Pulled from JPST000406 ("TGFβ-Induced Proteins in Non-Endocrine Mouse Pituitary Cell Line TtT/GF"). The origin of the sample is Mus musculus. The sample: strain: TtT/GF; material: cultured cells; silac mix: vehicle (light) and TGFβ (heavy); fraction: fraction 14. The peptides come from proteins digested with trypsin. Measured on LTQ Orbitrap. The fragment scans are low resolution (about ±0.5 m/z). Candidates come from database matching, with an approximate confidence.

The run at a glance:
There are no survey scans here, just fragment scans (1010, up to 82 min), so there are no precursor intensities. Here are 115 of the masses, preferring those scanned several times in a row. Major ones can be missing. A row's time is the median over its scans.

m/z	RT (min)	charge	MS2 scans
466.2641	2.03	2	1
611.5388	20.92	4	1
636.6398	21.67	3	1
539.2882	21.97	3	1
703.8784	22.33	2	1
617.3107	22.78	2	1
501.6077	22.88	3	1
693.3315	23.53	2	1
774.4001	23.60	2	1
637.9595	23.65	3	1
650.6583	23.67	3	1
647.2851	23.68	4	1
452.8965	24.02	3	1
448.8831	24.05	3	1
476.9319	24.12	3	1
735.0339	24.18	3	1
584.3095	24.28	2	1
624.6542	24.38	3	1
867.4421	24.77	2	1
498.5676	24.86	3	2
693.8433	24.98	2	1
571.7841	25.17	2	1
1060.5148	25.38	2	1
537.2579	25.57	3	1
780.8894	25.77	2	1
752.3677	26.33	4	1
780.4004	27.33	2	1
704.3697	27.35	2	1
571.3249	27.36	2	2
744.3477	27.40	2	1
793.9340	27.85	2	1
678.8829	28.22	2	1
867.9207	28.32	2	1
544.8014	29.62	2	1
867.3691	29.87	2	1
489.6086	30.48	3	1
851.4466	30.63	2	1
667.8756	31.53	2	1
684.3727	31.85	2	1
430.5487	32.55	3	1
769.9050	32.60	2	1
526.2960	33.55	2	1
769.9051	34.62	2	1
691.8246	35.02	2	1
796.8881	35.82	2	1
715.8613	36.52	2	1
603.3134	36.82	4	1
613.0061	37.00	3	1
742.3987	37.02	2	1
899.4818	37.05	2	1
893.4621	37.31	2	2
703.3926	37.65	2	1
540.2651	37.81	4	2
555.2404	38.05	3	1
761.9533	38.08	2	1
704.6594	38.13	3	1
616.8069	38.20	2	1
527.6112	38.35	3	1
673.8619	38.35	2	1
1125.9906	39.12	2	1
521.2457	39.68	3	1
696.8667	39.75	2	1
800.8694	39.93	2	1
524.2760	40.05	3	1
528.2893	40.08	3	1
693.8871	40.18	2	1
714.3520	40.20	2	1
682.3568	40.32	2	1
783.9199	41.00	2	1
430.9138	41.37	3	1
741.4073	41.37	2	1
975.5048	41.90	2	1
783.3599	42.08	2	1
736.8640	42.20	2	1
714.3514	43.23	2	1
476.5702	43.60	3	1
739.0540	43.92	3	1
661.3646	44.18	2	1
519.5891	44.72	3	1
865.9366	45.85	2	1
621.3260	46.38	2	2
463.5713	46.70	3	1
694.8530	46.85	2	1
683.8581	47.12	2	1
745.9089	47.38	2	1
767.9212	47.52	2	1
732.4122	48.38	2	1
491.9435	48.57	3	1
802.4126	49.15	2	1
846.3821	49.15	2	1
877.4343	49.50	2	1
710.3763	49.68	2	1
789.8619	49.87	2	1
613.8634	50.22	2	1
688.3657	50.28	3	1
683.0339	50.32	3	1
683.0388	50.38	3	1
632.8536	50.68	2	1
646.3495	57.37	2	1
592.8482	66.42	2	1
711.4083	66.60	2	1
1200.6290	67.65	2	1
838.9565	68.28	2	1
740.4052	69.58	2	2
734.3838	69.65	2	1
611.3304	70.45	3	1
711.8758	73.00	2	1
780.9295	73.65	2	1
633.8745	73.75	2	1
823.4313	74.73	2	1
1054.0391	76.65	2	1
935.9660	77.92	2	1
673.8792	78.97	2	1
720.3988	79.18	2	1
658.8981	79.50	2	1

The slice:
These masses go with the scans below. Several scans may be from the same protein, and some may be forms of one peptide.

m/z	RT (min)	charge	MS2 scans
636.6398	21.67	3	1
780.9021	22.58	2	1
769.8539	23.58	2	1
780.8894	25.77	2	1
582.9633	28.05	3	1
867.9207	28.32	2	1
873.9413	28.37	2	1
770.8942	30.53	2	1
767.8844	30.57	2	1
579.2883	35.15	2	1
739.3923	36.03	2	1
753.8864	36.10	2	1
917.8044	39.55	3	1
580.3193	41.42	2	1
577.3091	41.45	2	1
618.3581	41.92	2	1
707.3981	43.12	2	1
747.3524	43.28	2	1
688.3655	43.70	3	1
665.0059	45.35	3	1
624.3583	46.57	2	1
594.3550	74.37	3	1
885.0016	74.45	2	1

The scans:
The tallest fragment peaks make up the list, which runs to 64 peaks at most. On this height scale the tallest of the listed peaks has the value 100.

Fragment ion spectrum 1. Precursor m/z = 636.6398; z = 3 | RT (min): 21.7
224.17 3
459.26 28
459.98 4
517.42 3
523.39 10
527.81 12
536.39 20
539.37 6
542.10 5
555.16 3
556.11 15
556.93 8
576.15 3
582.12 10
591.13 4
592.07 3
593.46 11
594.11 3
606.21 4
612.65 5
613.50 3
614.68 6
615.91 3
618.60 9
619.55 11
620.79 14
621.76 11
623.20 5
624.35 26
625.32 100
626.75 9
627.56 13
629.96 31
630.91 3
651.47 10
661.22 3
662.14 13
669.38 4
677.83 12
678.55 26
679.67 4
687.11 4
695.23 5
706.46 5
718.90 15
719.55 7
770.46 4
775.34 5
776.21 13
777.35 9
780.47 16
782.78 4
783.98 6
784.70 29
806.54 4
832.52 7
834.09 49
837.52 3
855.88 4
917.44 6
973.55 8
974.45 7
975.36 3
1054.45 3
Labelled peaks: 536.39 is y4+; 651.47 is y5+; 780.47 is y6+; 917.44 is y7+; 459.26 is y7++; 1054.45 is y8+; 527.81 is y8++; 593.46 is y9++; 662.14 is y10++; 718.90 is y11++; 784.70 is y12++; 523.39 is y12+++; 834.09 is y13++; 687.11 is b11++; 224.17 is b2-H2O+; 706.46 is b6-NH3+; 973.55 is b8-H2O+; 677.83 is b11-H2O++
Match: QLVMNHMHHEDQQVR[Label:13C(6)]
Certainty: very strong

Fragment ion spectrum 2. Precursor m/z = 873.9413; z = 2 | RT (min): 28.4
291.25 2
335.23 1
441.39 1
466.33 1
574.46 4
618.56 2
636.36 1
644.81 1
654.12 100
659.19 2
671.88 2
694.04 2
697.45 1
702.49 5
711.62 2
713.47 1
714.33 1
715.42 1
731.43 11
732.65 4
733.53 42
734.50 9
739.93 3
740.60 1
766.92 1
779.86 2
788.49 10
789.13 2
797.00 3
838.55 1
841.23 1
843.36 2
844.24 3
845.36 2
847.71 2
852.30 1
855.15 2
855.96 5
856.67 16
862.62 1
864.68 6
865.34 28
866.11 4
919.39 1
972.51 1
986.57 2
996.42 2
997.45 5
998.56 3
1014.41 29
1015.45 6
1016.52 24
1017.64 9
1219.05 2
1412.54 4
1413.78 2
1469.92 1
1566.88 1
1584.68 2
Labelled peaks: 733.53 is y7+; 1016.52 is y10+; 654.12 is y13++; 739.93 is y15++; 797.00 is y16++; 731.43 is b8+; 1014.41 is b11+; 1412.54 is b15+; 844.24 is y8-H2O+; 702.49 is y14-H2O++; 997.45 is b11-NH3+; 734.50 is y7+ isotope; 1015.45 is b11+ isotope; 1017.64 is y10+ isotope
Match: GPNGDAGR[Label:13C(6)]PGEPGLMGPR[Label:13C(6)]
Certainty: very strong

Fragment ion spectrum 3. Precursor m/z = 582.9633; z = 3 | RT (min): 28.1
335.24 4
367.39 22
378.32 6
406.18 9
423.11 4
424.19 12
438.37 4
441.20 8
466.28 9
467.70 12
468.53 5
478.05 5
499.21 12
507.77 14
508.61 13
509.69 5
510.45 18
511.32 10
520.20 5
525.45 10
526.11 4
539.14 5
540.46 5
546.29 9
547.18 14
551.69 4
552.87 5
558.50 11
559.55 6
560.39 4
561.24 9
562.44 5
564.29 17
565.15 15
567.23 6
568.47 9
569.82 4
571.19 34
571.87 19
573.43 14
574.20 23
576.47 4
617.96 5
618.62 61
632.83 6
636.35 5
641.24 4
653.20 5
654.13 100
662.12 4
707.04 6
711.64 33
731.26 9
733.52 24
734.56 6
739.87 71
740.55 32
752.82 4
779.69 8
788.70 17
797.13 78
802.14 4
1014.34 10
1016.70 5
The same neutral mass as scan 2, at another charge and at about the same time. Recurring here: that scan's b8+, b11+, y7+, y10+, y13++, y15++ and y16++.
Labelled peaks: 335.24 is y3+; 466.28 is y4+; 636.35 is y6+; 733.52 is y7+; 367.39 is y7++; 1016.70 is y10+; 618.62 is y12++; 654.13 is y13++; 711.64 is y14++; 739.87 is y15++; 797.13 is y16++; 564.29 is y17+++; 441.20 is b5+; 731.26 is b8+; 1014.34 is b11+; 507.77 is b11++; 707.04 is b15++; 561.24 is y5-H2O+; 424.19 is b5-NH3+; 734.56 is y7+ isotope
Match: GPNGDAGR[Label:13C(6)]PGEPGLMGPR[Label:13C(6)]
Certainty: very strong

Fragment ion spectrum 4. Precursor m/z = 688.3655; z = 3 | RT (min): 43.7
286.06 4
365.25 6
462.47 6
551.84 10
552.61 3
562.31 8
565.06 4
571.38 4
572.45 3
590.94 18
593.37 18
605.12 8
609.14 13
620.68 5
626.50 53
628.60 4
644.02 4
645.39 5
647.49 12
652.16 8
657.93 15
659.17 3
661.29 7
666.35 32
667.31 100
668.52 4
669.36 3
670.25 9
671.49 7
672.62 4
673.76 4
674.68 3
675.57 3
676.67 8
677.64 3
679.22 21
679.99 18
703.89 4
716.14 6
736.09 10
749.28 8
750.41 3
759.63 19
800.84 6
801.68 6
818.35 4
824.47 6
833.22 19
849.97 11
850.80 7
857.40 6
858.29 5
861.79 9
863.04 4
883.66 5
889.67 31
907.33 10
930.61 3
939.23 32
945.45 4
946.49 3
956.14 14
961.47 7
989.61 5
Labelled peaks: 365.25 is y3+; 593.37 is y5+; 749.28 is y7+; 961.47 is y9+; 562.31 is y10++; 590.94 is y11++; 647.49 is y12++; 759.63 is y14++; 833.22 is y15++; 889.67 is y16++; 939.23 is y17++; 626.50 is y17+++; 286.06 is b3+; 551.84 is b10++; 657.93 is b12++; 736.09 is b14++; 849.97 is b16++; 956.14 is b18++; 750.41 is y7+ isotope
Match: SVVLM[Oxidation]SHLGR[Label:13C(6)]PDGVPMPDK[Label:13C(6)]
Certainty: very strong

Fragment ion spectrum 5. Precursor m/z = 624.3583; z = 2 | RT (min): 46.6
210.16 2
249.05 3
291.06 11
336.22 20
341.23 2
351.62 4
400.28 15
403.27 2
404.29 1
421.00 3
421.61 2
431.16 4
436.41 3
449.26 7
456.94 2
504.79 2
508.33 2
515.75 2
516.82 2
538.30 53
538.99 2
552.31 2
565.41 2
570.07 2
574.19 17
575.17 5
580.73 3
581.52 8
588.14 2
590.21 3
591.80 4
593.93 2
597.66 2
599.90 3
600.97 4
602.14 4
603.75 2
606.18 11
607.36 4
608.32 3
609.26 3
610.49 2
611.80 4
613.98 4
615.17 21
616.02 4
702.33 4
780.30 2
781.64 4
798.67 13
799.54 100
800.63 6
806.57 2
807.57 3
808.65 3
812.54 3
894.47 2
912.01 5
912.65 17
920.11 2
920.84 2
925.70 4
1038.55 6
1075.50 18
Labelled peaks: 210.16 is y2+; 436.41 is y4+; 565.41 is y5+; 799.54 is y7+; 400.28 is y7++; 912.65 is y8+; 1075.50 is y9+; 538.30 is y9++; 574.19 is y10++; 336.22 is b3+; 449.26 is b4+; 812.54 is b7+; 1038.55 is b9+; 781.64 is y7-H2O+; 615.17 is precursor-H2O++; 800.63 is y7+ isotope
Match: TAYLPHELLGK[Label:13C(6)]
Certainty: very strong

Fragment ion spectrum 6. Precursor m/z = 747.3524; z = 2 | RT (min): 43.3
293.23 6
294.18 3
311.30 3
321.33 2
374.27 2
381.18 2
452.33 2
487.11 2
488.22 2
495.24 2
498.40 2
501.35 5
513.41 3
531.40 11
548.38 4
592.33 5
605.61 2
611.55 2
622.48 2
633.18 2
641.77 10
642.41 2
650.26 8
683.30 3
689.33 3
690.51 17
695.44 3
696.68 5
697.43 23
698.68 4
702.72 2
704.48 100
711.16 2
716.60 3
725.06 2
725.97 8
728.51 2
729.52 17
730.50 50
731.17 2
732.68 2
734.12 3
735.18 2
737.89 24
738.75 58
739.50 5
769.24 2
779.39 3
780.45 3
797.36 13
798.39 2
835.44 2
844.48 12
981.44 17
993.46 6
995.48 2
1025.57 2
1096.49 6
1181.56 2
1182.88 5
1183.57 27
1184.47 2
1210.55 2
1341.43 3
Labelled peaks: 501.35 is y4+; 697.43 is y6+; 844.48 is y7+; 981.44 is y8+; 1096.49 is y9+; 1183.57 is y10+; 592.33 is y10++; 641.77 is y11++; 690.51 is y12++; 311.30 is b3+; 650.26 is b6+; 797.36 is b7+; 993.46 is b9+; 1210.55 is b11+; 1341.43 is b12+; 293.23 is b3-H2O+; 381.18 is b4-NH3+; 495.24 is b5-H2O+; 779.39 is b7-H2O+; 738.75 is precursor-H2O++; 798.39 is b7+ isotope; 1184.47 is y10+ isotope
Match: NPVSDHFPVGC[Carbamidomethyl]MK[Label:13C(6)]
Certainty: very strong

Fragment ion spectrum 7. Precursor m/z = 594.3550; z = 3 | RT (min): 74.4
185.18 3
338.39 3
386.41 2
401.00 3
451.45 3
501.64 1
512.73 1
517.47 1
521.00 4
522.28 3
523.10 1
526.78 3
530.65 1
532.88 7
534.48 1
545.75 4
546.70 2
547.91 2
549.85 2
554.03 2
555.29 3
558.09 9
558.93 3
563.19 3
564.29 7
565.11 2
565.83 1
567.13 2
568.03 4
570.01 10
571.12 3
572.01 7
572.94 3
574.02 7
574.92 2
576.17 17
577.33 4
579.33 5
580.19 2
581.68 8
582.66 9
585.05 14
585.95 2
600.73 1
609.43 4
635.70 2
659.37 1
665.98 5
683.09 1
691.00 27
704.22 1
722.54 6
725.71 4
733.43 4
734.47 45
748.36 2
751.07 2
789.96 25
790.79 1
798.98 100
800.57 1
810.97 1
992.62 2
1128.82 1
Labelled peaks: 338.39 is y4+; 451.45 is y5+; 564.29 is y6+; 691.00 is y13++; 734.47 is y14++; 798.98 is y15++; 185.18 is b2+; 574.02 is b10++; 665.98 is b12++; 722.54 is b13++; 751.07 is b14++; 789.96 is y15-H2O++; 565.11 is y6+ isotope
Match: ALESPER[Label:13C(6)]PFLAILGGAK[Label:13C(6)]
Certainty: strong

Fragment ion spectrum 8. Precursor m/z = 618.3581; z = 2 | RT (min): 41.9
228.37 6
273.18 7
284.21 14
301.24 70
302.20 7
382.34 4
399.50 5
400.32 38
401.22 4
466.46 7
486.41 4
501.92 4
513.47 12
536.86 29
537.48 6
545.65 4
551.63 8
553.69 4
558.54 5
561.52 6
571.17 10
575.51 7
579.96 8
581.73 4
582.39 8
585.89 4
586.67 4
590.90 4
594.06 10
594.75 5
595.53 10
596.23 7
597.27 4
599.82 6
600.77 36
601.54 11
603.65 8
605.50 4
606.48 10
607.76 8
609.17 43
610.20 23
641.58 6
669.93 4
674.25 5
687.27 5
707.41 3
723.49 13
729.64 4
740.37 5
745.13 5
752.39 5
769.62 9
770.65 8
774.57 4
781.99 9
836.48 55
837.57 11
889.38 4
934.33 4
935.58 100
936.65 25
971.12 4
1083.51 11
Labelled peaks: 466.46 is y4+; 595.53 is y5+; 723.49 is y6+; 836.48 is y7+; 935.58 is y8+; 536.86 is y9++; 301.24 is b2+; 400.32 is b3+; 513.47 is b4+; 641.58 is b5+; 1083.51 is b9+; 284.21 is b2-NH3+; 382.34 is b3-H2O+; 752.39 is b6-H2O+; 273.18 is a2+; 609.17 is precursor-H2O++; 401.22 is b3+ isotope; 837.57 is y7+ isotope; 936.65 is y8+ isotope
Match: YHVLQESLIK[Label:13C(6)]
Certainty: very strong

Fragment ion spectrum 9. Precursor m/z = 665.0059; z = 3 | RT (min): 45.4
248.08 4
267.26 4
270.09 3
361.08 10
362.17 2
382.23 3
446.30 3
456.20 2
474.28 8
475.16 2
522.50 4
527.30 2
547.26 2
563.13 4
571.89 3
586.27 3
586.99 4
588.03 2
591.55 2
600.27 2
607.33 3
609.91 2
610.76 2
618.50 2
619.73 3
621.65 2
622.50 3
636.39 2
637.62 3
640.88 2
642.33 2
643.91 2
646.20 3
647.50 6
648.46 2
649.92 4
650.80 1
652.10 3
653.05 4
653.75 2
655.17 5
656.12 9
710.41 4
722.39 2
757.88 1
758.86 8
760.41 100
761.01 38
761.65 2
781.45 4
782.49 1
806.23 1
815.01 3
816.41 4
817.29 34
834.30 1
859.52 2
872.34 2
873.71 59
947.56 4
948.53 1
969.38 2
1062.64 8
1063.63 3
Labelled peaks: 607.33 is y6+; 947.56 is y9+; 591.55 is y11++; 760.41 is y14++; 817.29 is y15++; 873.71 is y16++; 248.08 is b2+; 361.08 is b3+; 362.17 is b3+ isotope; 948.53 is y9+ isotope
Match: SC[Carbamidomethyl]LLPQLHPQPDSGPQGR[Label:13C(6)]
Certainty: very strong

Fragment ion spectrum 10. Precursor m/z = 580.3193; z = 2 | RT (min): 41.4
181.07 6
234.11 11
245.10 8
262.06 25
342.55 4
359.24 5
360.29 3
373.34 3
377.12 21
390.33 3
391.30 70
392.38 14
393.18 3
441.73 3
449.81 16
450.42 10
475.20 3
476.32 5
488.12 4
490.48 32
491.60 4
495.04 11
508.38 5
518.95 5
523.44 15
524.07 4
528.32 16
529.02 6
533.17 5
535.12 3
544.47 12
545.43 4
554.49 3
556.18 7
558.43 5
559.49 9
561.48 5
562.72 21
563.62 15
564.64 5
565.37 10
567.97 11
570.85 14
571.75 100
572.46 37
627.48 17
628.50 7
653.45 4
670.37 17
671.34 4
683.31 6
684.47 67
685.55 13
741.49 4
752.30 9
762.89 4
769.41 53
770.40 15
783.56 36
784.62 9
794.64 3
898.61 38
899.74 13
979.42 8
Labelled peaks: 181.07 is y1+; 391.30 is y3+; 490.48 is y4+; 627.48 is y5+; 684.47 is y6+; 783.56 is y7+; 898.61 is y8+; 449.81 is y8++; 523.44 is y9++; 262.06 is b2+; 377.12 is b3+; 476.32 is b4+; 533.17 is b5+; 670.37 is b6+; 769.41 is b7+; 979.42 is b9+; 373.34 is y3-H2O+; 245.10 is b2-NH3+; 359.24 is b3-H2O+; 653.45 is b6-NH3+; 752.30 is b7-NH3+; 234.11 is a2+; 741.49 is a7+; 571.75 is precursor-H2O++; 392.38 is y3+ isotope; 491.60 is y4+ isotope; 628.50 is y5+ isotope; 671.34 is b6+ isotope; 685.55 is y6+ isotope; 770.40 is b7+ isotope; 784.62 is y7+ isotope; 899.74 is y8+ isotope
Match: NFDVGHVPIR[Label:13C(6)]
Certainty: very strong

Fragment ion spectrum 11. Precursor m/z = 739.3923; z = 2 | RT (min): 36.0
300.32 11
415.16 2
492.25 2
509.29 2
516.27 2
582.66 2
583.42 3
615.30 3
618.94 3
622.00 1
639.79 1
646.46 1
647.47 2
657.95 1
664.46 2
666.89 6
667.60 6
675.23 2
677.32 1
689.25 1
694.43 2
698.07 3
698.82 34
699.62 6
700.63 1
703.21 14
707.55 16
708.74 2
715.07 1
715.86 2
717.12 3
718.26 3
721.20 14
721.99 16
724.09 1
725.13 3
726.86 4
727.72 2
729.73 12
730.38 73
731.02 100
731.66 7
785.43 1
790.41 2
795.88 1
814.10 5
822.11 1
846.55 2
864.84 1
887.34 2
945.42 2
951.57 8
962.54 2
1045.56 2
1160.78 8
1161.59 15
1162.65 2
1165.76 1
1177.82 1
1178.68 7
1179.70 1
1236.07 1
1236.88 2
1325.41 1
Labelled peaks: 300.32 is y2+; 516.27 is y4+; 615.30 is y5+; 951.57 is y8+; 583.42 is y10++; 618.94 is y11++; 962.54 is b9+; 1178.68 is b11+; 846.55 is b8-NH3+; 945.42 is b9-NH3+; 1160.78 is b11-H2O+; 1161.59 is b11-NH3+; 707.55 is a7+; 730.38 is precursor-H2O++; 1162.65 is b11-NH3+ isotope; 1179.70 is b11+ isotope
Match: QIATLHAQVTDM[Oxidation]K[Label:13C(6)]
Certainty: very strong

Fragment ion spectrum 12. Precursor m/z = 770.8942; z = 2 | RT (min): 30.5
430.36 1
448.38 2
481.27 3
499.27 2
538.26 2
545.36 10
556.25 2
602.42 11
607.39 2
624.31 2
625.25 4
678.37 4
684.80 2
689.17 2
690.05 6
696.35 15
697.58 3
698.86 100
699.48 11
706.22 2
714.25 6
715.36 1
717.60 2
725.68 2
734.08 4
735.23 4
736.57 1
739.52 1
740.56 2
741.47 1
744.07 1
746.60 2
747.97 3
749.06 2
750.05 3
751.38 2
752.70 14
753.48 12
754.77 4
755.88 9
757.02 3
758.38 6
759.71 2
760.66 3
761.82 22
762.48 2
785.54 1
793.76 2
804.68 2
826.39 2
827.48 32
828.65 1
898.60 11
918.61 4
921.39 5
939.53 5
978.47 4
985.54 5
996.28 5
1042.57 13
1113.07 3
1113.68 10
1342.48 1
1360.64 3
Labelled peaks: 545.36 is y5+; 602.42 is y6+; 827.48 is y9+; 898.60 is y10+; 985.54 is y11+; 1042.57 is y12+; 1113.68 is y13+; 698.86 is y16++; 499.27 is b6+; 714.25 is b9+; 939.53 is b12+; 996.28 is b13+; 1360.64 is b17+; 481.27 is b6-H2O+; 538.26 is b7-H2O+; 625.25 is b8-H2O+; 696.35 is b9-H2O+; 921.39 is b12-H2O+; 978.47 is b13-H2O+; 761.82 is precursor-H2O++; 715.36 is b9+ isotope; 828.65 is y9+ isotope
Match: GSPGEAGSAGPAGPPGLR[Label:13C(6)]
Certainty: very strong

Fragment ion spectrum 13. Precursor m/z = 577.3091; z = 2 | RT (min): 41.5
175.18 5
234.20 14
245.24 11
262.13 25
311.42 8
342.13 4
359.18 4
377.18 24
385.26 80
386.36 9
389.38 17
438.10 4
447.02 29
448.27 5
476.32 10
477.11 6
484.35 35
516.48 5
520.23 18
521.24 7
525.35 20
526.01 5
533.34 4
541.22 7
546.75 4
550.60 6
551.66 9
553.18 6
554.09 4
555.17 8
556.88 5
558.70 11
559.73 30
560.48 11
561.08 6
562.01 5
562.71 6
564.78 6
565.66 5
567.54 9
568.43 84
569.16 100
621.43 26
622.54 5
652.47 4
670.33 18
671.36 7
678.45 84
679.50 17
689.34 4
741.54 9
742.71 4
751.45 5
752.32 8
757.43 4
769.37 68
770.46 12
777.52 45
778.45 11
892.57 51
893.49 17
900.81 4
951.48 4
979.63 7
Against scan 10, this peptide measures about 6.02 Da lighter. Recurring here: scan 10's b2+, b3+, b4+, b5+, b6+, b7+ and b9+. Moved by the same mass: scan 10's y1+ to 175.18, y3+ to 385.26, y4+ to 484.35, y5+ to 621.43, y6+ to 678.45.
Labelled peaks: 175.18 is y1+; 385.26 is y3+; 484.35 is y4+; 621.43 is y5+; 311.42 is y5++; 678.45 is y6+; 777.52 is y7+; 389.38 is y7++; 892.57 is y8+; 447.02 is y8++; 520.23 is y9++; 262.13 is b2+; 377.18 is b3+; 476.32 is b4+; 533.34 is b5+; 670.33 is b6+; 769.37 is b7+; 979.63 is b9+; 245.24 is b2-NH3+; 359.18 is b3-H2O+; 751.45 is b7-H2O+; 752.32 is b7-NH3+; 234.20 is a2+; 568.43 is precursor-H2O++; 569.16 is precursor-NH3++; 386.36 is y3+ isotope; 622.54 is y5+ isotope; 671.36 is b6+ isotope; 679.50 is y6+ isotope; 770.46 is b7+ isotope; 778.45 is y7+ isotope; 893.49 is y8+ isotope
Match: NFDVGHVPIR
Certainty: very strong

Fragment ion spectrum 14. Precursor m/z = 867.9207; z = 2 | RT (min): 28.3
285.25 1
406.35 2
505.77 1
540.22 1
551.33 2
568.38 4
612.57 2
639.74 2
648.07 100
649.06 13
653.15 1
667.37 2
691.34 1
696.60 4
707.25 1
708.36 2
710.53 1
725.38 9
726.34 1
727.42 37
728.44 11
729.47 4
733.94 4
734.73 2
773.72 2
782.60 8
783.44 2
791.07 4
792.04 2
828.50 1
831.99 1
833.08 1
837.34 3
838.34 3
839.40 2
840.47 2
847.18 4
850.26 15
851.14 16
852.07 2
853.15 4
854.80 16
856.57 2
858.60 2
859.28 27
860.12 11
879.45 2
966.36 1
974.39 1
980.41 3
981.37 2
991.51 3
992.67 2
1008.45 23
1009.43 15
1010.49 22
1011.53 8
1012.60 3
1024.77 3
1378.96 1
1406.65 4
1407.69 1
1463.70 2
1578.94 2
Compared with scan 2, the neutral mass is about 12.04 Da lighter. Shifted by that mass, divided by the ion's charge: scan 2's y13++ to 648.07, y15++ to 733.94, y16++ to 791.07.
Labelled peaks: 727.42 is y7+; 856.57 is y8+; 1010.49 is y10+; 612.57 is y12++; 648.07 is y13++; 733.94 is y15++; 791.07 is y16++; 725.38 is b8+; 879.45 is b10+; 1008.45 is b11+; 1406.65 is b15+; 1463.70 is b16+; 838.34 is y8-H2O+; 708.36 is b8-NH3+; 991.51 is b11-NH3+; 980.41 is a11+; 726.34 is b8+ isotope; 728.44 is y7+ isotope; 992.67 is b11-NH3+ isotope; 1009.43 is b11+ isotope; 1011.53 is y10+ isotope; 1407.69 is b15+ isotope
Match: GPNGDAGRPGEPGLMGPR
Certainty: very strong

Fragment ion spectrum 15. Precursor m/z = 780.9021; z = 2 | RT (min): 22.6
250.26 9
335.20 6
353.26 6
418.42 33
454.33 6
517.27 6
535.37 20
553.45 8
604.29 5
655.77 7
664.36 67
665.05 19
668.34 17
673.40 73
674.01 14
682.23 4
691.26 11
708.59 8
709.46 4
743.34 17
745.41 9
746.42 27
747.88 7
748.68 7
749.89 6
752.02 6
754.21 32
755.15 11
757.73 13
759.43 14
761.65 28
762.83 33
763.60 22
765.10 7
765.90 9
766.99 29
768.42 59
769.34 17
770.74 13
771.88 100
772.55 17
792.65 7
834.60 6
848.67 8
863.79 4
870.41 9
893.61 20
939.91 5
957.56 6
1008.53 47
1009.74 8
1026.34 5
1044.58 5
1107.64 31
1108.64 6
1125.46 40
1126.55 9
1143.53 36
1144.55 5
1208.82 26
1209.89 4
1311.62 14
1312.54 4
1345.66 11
Labelled peaks: 250.26 is y2+; 418.42 is y4+; 517.27 is y5+; 604.29 is y6+; 893.61 is y9+; 1008.53 is y10+; 1107.64 is y11+; 1208.82 is y12+; 1345.66 is y13+; 673.40 is y13++; 353.26 is b3+; 454.33 is b4+; 553.45 is b5+; 668.34 is b6+; 870.41 is b8+; 957.56 is b9+; 1044.58 is b10+; 1143.53 is b11+; 1311.62 is b13+; 664.36 is y13-H2O++; 335.20 is b3-H2O+; 535.37 is b5-H2O+; 1026.34 is b10-H2O+; 1125.46 is b11-H2O+; 771.88 is precursor-H2O++; 1108.64 is y11+ isotope; 1144.55 is b11+ isotope; 1209.89 is y12+ isotope; 1312.54 is b13+ isotope
Match: SQHTVDTTSSVPAPK[Label:13C(6)]
Certainty: very strong

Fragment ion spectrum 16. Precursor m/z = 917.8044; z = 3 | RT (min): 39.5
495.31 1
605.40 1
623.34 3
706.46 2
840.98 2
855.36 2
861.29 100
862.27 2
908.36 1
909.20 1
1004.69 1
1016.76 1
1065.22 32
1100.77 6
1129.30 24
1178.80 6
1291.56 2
Labelled peaks: 1065.22 is y25++; 1100.77 is y26++; 1129.30 is y27++; 1178.80 is y28++; 861.29 is y31+++; 495.31 is b6+; 623.34 is b8+; 840.98 is b20++
Match: GIPGAVGAPGPAGASGDR[Label:13C(6)]GEAGAAGPSGPAGPR[Label:13C(6)]
Certainty: strong

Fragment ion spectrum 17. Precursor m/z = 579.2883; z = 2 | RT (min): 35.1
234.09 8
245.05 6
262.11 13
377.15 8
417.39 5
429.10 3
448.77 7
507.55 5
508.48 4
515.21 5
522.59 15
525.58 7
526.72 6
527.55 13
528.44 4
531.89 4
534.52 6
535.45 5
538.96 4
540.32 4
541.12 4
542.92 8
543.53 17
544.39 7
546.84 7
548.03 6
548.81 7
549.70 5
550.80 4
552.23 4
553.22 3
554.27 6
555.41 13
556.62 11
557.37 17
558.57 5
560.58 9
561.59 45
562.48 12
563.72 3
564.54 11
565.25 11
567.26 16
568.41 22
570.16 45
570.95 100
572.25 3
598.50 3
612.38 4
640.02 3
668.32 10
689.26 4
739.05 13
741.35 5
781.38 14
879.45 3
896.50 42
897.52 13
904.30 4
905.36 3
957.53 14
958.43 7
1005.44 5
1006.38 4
Labelled peaks: 554.27 is y4+; 668.32 is y5+; 781.38 is y6+; 896.50 is y7+; 448.77 is y7++; 522.59 is y8++; 262.11 is b2+; 377.15 is b3+; 741.35 is b6+; 904.30 is b7+; 1005.44 is b8+; 879.45 is y7-NH3+; 245.05 is b2-NH3+; 234.09 is a2+; 570.16 is precursor-H2O++; 897.52 is y7+ isotope; 1006.38 is b8+ isotope
Match: NFDINHYTK[Label:13C(6)]
Certainty: very strong

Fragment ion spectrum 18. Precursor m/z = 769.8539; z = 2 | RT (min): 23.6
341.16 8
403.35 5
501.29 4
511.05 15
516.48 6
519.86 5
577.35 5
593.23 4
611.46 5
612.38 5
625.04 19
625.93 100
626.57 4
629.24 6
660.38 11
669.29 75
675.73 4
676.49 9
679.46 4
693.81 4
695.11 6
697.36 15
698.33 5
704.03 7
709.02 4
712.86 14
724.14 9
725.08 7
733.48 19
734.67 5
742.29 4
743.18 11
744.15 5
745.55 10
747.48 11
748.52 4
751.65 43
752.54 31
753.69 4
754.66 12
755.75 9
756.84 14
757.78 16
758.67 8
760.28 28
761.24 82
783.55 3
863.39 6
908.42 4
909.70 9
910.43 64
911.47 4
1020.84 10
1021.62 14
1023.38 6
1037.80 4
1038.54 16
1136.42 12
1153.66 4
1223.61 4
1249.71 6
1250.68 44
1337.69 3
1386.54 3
Labelled peaks: 403.35 is y3+; 516.48 is y4+; 676.49 is y5+; 910.43 is y7+; 1038.54 is y8+; 519.86 is y8++; 1153.66 is y9+; 577.35 is y9++; 1250.68 is y10+; 625.93 is y10++; 1337.69 is y11+; 669.29 is y11++; 712.86 is y12++; 501.29 is b5+; 629.24 is b6+; 863.39 is b8+; 1023.38 is b9+; 1136.42 is b10+; 1223.61 is b11+; 1386.54 is b12+; 1021.62 is y8-NH3+; 511.05 is y8-H2O++; 660.38 is y11-H2O++; 761.24 is precursor-H2O++; 911.47 is y7+ isotope
Match: NSSPDQPHC[Carbamidomethyl]LSYK[Label:13C(6)]
Certainty: very strong

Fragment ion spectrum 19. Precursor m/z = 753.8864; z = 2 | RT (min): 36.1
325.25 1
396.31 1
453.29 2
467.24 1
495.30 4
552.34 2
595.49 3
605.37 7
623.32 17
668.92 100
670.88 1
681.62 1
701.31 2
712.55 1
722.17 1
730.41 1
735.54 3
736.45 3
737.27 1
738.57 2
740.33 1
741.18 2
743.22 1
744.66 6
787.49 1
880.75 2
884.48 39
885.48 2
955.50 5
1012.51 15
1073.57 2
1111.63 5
Labelled peaks: 730.41 is y8+; 884.48 is y10+; 955.50 is y11+; 1012.51 is y12+; 1111.63 is y13+; 668.92 is y16++; 495.30 is b6+; 623.32 is b8+; 1073.57 is b14+; 605.37 is b8-H2O+; 595.49 is a8+; 885.48 is y10+ isotope
Match: GIPGAVGAPGPAGASGDR
Certainty: very strong

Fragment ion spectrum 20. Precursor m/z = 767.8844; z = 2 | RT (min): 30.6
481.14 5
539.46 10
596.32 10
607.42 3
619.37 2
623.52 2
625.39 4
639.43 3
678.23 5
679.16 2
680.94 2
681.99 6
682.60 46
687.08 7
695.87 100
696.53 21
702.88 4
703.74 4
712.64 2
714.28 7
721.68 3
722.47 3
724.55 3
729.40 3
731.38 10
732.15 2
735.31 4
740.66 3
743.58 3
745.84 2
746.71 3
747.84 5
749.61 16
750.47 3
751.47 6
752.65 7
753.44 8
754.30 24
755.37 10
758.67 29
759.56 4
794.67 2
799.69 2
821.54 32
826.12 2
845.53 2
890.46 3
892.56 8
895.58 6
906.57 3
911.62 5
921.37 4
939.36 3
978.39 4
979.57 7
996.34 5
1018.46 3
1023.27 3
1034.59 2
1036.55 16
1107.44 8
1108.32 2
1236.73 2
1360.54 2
Compared with scan 12, the neutral mass is about 6.02 Da lighter. Shared peaks include that scan's b9+, b12+ and b13+. Shifted by that mass: that scan's y5+ to 539.46, y6+ to 596.32, y9+ to 821.54, y10+ to 892.56, y11+ to 979.57.
Labelled peaks: 539.46 is y5+; 596.32 is y6+; 821.54 is y9+; 892.56 is y10+; 979.57 is y11+; 1036.55 is y12+; 1107.44 is y13+; 695.87 is y16++; 714.28 is b9+; 939.36 is b12+; 996.34 is b13+; 1018.46 is y12-H2O+; 481.14 is b6-H2O+; 625.39 is b8-H2O+; 753.44 is b10-H2O+; 754.30 is b10-NH3+; 921.37 is b12-H2O+; 978.39 is b13-H2O+; 758.67 is precursor-H2O++; 755.37 is b10-NH3+ isotope; 1108.32 is y13+ isotope
Match: GSPGEAGSAGPAGPPGLR
Certainty: very strong

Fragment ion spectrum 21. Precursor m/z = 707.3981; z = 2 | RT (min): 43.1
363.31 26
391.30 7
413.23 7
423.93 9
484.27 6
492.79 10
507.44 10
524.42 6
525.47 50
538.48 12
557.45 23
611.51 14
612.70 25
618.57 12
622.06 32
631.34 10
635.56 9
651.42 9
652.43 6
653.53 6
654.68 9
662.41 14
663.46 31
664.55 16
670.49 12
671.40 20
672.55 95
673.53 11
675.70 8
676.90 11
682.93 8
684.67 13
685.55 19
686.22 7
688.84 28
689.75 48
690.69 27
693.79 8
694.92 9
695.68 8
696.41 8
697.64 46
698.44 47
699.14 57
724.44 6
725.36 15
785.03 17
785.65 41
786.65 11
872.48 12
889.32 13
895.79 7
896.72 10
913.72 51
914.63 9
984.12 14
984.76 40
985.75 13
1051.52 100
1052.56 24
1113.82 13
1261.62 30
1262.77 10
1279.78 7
Labelled peaks: 363.31 is y3+; 525.47 is y4+; 672.55 is y5+; 785.65 is y6+; 913.72 is y7+; 984.76 is y8+; 1113.82 is y9+; 557.45 is y9++; 622.06 is y10++; 1051.52 is b9+; 1261.62 is b11+; 507.44 is y4-H2O+; 895.79 is y7-H2O+; 413.23 is b4-NH3+; 484.27 is b5-NH3+; 724.44 is b7-H2O+; 725.36 is b7-NH3+; 872.48 is b8-NH3+; 698.44 is precursor-H2O++; 673.53 is y5+ isotope; 786.65 is y6+ isotope; 914.63 is y7+ isotope; 985.75 is y8+ isotope; 1052.56 is b9+ isotope; 1262.77 is b11+ isotope
Match: GNEEAQIFR[Label:13C(6)]PLK[Label:13C(6)]
Certainty: very strong

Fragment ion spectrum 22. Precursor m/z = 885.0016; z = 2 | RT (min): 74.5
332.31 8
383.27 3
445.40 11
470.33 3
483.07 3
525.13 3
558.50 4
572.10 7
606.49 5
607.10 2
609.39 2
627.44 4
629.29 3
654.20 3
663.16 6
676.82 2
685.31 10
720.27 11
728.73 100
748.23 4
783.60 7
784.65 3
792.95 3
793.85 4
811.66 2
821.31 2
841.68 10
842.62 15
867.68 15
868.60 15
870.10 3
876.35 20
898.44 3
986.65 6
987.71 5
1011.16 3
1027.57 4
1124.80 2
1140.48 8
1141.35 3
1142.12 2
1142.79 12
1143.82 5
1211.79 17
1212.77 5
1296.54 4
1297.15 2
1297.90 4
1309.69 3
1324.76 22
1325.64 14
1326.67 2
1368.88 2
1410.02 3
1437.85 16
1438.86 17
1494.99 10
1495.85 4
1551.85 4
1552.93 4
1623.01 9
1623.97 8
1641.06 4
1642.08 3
Labelled peaks: 332.31 is y4+; 445.40 is y5+; 558.50 is y6+; 986.65 is y10+; 1142.79 is y11+; 572.10 is y11++; 1368.88 is y13+; 685.31 is y13++; 728.73 is y14++; 627.44 is b6+; 783.60 is b7+; 1027.57 is b9+; 1211.79 is b11+; 1324.76 is b12+; 1437.85 is b13+; 1494.99 is b14+; 1551.85 is b15+; 1623.01 is b16+; 1124.80 is y11-H2O+; 1438.86 is y14-NH3+; 383.27 is b4-H2O+; 609.39 is b6-H2O+; 470.33 is a5+; 1410.02 is a13+; 876.35 is precursor-H2O++; 784.65 is b7+ isotope; 1143.82 is y11+ isotope; 1212.77 is b11+ isotope; 1325.64 is b12+ isotope; 1495.85 is b14+ isotope; 1552.93 is b15+ isotope; 1623.97 is b16+ isotope
Match: ALESPERPFLAILGGAK
Certainty: very strong

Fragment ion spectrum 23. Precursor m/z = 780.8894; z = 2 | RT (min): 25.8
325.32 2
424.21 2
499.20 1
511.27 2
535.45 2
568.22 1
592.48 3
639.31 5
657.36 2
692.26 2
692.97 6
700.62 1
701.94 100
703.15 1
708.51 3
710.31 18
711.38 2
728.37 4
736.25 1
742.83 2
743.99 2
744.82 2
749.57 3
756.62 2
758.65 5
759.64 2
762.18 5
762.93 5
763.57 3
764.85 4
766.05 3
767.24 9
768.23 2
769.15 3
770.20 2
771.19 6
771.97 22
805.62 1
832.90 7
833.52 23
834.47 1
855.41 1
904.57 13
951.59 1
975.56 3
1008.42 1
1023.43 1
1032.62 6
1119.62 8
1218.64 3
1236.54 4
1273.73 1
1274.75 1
Labelled peaks: 325.32 is y3+; 592.48 is y6+; 833.52 is y9+; 904.57 is y10+; 975.56 is y11+; 1032.62 is y12+; 1119.62 is y13+; 701.94 is y16++; 657.36 is b8+; 728.37 is b9+; 1236.54 is b15+; 424.21 is b5-H2O+; 511.27 is b6-H2O+; 639.31 is b8-H2O+; 710.31 is b9-H2O+; 767.24 is b10-H2O+; 1218.64 is b15-H2O+; 771.97 is precursor-H2O++; 711.38 is b9-H2O+ isotope; 768.23 is b10-H2O+ isotope; 834.47 is y9+ isotope
Match: GTPGESGAAGPSGPIGSR[Label:13C(6)]
Certainty: very strong

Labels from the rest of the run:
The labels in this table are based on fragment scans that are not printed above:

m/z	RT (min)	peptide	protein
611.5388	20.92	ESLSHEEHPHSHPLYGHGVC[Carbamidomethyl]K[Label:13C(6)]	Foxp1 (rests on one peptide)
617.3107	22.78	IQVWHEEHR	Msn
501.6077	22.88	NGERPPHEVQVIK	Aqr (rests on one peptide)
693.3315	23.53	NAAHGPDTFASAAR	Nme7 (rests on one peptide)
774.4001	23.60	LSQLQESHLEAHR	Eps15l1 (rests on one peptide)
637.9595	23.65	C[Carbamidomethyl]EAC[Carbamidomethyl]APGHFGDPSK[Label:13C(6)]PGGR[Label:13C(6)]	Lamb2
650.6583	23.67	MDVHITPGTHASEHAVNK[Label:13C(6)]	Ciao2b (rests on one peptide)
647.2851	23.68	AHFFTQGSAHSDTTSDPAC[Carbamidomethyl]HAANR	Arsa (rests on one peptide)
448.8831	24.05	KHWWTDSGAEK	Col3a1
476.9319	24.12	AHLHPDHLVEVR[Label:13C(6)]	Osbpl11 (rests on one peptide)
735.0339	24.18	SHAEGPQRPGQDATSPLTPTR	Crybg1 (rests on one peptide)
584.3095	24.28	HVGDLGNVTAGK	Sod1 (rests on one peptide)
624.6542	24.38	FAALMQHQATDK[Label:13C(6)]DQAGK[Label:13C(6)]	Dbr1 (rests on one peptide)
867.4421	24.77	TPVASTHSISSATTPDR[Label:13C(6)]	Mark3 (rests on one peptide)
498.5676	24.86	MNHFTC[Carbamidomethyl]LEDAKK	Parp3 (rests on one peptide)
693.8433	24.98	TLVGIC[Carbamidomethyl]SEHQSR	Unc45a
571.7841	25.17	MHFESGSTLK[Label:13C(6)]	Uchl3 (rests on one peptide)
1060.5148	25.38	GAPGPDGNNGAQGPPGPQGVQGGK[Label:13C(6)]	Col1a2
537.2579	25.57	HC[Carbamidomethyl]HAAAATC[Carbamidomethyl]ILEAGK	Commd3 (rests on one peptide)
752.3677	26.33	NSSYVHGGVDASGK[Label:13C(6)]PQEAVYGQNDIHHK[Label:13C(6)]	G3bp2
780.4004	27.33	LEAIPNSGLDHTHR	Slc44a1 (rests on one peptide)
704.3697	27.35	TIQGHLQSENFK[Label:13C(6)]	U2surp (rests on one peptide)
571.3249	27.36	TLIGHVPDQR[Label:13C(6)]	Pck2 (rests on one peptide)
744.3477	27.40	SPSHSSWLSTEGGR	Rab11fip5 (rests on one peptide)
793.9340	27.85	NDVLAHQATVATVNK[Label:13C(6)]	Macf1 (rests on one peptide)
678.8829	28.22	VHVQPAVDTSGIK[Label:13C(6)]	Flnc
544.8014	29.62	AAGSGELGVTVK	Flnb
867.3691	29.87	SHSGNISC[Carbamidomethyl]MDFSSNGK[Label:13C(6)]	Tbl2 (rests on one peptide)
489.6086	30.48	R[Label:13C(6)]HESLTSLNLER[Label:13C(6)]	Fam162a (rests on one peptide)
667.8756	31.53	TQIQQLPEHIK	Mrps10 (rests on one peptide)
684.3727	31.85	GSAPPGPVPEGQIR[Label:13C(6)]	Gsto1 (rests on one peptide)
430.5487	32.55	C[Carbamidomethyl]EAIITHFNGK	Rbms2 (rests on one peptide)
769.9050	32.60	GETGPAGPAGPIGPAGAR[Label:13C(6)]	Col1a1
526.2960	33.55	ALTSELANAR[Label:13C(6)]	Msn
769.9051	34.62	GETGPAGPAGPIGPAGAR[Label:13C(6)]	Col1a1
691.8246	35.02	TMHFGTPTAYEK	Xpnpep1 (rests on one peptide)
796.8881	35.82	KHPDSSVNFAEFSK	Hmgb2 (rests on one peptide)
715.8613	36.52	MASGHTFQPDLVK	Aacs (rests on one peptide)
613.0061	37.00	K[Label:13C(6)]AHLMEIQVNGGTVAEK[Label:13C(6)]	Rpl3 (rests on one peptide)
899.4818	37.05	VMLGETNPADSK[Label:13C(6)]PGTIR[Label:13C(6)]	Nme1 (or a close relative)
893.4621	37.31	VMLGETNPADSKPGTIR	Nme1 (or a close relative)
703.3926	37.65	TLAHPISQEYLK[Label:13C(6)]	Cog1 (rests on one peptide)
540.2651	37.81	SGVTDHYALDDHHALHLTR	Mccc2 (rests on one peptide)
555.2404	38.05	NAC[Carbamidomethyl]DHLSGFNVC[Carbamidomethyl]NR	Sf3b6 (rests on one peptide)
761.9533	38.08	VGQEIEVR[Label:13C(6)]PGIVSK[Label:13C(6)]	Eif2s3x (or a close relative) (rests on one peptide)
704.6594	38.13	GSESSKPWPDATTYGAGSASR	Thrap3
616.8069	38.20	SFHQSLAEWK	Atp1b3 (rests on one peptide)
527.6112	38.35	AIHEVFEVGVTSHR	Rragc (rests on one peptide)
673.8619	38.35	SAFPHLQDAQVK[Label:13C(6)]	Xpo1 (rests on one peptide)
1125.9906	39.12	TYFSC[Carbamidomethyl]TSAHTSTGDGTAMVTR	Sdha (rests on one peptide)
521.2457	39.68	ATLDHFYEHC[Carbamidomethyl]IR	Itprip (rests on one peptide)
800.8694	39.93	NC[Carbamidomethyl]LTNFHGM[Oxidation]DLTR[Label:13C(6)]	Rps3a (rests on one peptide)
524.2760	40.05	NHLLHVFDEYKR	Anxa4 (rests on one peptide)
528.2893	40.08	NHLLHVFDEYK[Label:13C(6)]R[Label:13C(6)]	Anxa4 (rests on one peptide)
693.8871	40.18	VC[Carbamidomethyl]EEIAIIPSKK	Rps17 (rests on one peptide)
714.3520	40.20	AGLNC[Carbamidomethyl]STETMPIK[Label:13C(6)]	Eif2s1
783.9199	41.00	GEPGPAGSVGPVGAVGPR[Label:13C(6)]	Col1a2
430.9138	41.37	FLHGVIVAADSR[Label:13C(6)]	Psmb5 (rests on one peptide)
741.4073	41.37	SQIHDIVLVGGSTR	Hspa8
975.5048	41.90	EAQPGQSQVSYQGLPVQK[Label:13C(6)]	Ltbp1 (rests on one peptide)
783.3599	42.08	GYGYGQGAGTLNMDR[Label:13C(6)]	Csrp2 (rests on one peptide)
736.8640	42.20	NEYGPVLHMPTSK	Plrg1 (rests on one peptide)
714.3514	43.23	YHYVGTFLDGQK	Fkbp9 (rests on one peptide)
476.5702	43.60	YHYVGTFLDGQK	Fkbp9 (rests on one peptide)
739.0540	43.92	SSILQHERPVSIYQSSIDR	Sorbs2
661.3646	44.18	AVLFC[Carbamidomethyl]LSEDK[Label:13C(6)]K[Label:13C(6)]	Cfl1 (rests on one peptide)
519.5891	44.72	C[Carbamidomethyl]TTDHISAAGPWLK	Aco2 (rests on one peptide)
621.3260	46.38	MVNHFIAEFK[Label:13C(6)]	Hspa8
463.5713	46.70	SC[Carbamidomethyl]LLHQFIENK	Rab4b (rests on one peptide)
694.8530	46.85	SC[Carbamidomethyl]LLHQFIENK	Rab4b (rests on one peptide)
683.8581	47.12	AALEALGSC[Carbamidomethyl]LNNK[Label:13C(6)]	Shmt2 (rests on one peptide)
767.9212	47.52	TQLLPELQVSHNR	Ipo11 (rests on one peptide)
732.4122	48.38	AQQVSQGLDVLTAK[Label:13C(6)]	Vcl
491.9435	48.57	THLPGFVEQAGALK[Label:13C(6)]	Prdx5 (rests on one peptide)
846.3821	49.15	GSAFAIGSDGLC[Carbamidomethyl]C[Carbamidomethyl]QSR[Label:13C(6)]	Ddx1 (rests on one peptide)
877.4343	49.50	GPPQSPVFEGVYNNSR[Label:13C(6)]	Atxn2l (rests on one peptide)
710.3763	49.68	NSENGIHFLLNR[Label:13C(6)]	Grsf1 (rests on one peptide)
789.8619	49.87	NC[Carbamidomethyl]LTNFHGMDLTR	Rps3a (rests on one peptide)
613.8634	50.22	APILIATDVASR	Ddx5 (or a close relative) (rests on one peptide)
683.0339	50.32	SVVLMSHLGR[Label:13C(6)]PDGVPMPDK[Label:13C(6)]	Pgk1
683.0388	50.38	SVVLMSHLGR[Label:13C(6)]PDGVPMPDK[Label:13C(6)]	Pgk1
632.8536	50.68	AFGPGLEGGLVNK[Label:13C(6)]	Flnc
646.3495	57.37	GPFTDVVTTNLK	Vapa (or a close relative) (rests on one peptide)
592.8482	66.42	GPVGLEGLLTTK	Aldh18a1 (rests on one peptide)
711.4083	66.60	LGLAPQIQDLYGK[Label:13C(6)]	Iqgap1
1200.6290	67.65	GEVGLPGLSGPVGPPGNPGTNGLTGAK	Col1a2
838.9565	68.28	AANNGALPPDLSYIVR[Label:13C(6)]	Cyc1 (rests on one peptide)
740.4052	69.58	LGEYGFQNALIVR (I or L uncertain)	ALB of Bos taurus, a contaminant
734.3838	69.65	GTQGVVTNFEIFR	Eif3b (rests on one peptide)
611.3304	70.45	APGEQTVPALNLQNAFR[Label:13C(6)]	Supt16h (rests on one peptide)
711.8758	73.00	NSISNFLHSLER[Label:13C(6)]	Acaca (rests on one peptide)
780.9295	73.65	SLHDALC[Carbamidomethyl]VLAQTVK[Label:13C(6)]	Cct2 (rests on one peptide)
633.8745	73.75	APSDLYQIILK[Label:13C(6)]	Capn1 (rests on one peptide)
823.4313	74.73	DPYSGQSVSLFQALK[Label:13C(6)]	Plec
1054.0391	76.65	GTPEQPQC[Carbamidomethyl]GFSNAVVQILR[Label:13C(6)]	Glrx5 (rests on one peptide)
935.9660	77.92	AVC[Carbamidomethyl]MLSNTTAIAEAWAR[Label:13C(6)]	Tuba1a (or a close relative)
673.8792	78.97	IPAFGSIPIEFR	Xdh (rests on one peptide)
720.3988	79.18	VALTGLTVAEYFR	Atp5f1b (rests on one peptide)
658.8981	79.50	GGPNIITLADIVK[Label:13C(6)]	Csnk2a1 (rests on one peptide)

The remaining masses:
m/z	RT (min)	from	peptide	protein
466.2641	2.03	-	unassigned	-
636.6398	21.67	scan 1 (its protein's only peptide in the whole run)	QLVMNHMHHEDQQVR[Label:13C(6)]	Atp6v1h (rests on one peptide)
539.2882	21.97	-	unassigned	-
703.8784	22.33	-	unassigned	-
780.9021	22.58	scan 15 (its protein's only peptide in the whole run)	SQHTVDTTSSVPAPK[Label:13C(6)]	Ubap2 (rests on one peptide)
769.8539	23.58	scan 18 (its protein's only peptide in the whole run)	NSSPDQPHC[Carbamidomethyl]LSYK[Label:13C(6)]	Ston1 (rests on one peptide)
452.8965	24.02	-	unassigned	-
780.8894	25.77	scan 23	GTPGESGAAGPSGPIGSR[Label:13C(6)]	Col1a2
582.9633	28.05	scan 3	GPNGDAGR[Label:13C(6)]PGEPGLMGPR[Label:13C(6)]	Col1a2
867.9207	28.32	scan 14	GPNGDAGRPGEPGLMGPR	Col1a2
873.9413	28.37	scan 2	GPNGDAGR[Label:13C(6)]PGEPGLMGPR[Label:13C(6)]	Col1a2
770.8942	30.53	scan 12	GSPGEAGSAGPAGPPGLR[Label:13C(6)]	Col1a2
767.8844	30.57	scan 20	GSPGEAGSAGPAGPPGLR	Col1a2
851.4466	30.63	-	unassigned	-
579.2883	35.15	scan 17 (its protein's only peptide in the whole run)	NFDINHYTK[Label:13C(6)]	Vps50 (rests on one peptide)
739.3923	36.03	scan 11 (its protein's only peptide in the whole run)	QIATLHAQVTDM[Oxidation]K[Label:13C(6)]	Myh9 (rests on one peptide)
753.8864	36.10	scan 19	GIPGAVGAPGPAGASGDR	Col1a2
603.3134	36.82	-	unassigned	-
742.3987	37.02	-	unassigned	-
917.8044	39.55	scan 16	GIPGAVGAPGPAGASGDR[Label:13C(6)]GEAGAAGPSGPAGPR[Label:13C(6)]	Col1a2
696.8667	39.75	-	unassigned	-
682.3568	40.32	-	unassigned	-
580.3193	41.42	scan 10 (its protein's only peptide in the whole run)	NFDVGHVPIR[Label:13C(6)]	Metap2 (rests on one peptide)
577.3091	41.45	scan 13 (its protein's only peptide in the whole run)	NFDVGHVPIR	Metap2 (rests on one peptide)
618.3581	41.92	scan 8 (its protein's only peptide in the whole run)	YHVLQESLIK[Label:13C(6)]	Mtmr9 (rests on one peptide)
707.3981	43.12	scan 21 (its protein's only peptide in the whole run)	GNEEAQIFR[Label:13C(6)]PLK[Label:13C(6)]	Eftud2 (rests on one peptide)
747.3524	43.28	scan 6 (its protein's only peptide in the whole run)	NPVSDHFPVGC[Carbamidomethyl]MK[Label:13C(6)]	Emg1 (rests on one peptide)
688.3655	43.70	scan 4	SVVLM[Oxidation]SHLGR[Label:13C(6)]PDGVPMPDK[Label:13C(6)]	Pgk1
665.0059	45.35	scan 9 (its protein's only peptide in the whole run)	SC[Carbamidomethyl]LLPQLHPQPDSGPQGR[Label:13C(6)]	Rabggta (rests on one peptide)
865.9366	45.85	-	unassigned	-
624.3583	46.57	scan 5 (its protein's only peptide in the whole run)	TAYLPHELLGK[Label:13C(6)]	Dap3 (rests on one peptide)
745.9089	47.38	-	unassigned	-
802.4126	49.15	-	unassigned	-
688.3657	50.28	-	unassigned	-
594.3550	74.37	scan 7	ALESPER[Label:13C(6)]PFLAILGGAK[Label:13C(6)]	Pgk1
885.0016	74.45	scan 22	ALESPERPFLAILGGAK	Pgk1

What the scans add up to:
- Scans 2, 3, 12, 14, 16, 19, 20 and 23: 5 peptides of Collagen alpha-2(I) chain (Col1a2, Q01149). These scans cover residues 388-405, 439-456, 598-615 and 682-714 of its 1372 residues.
- Scans 4, 7 and 22: 2 peptides of Phosphoglycerate kinase 1 (Pgk1, P09411). These scans cover residues 57-75 and 200-216 of its 417 residues.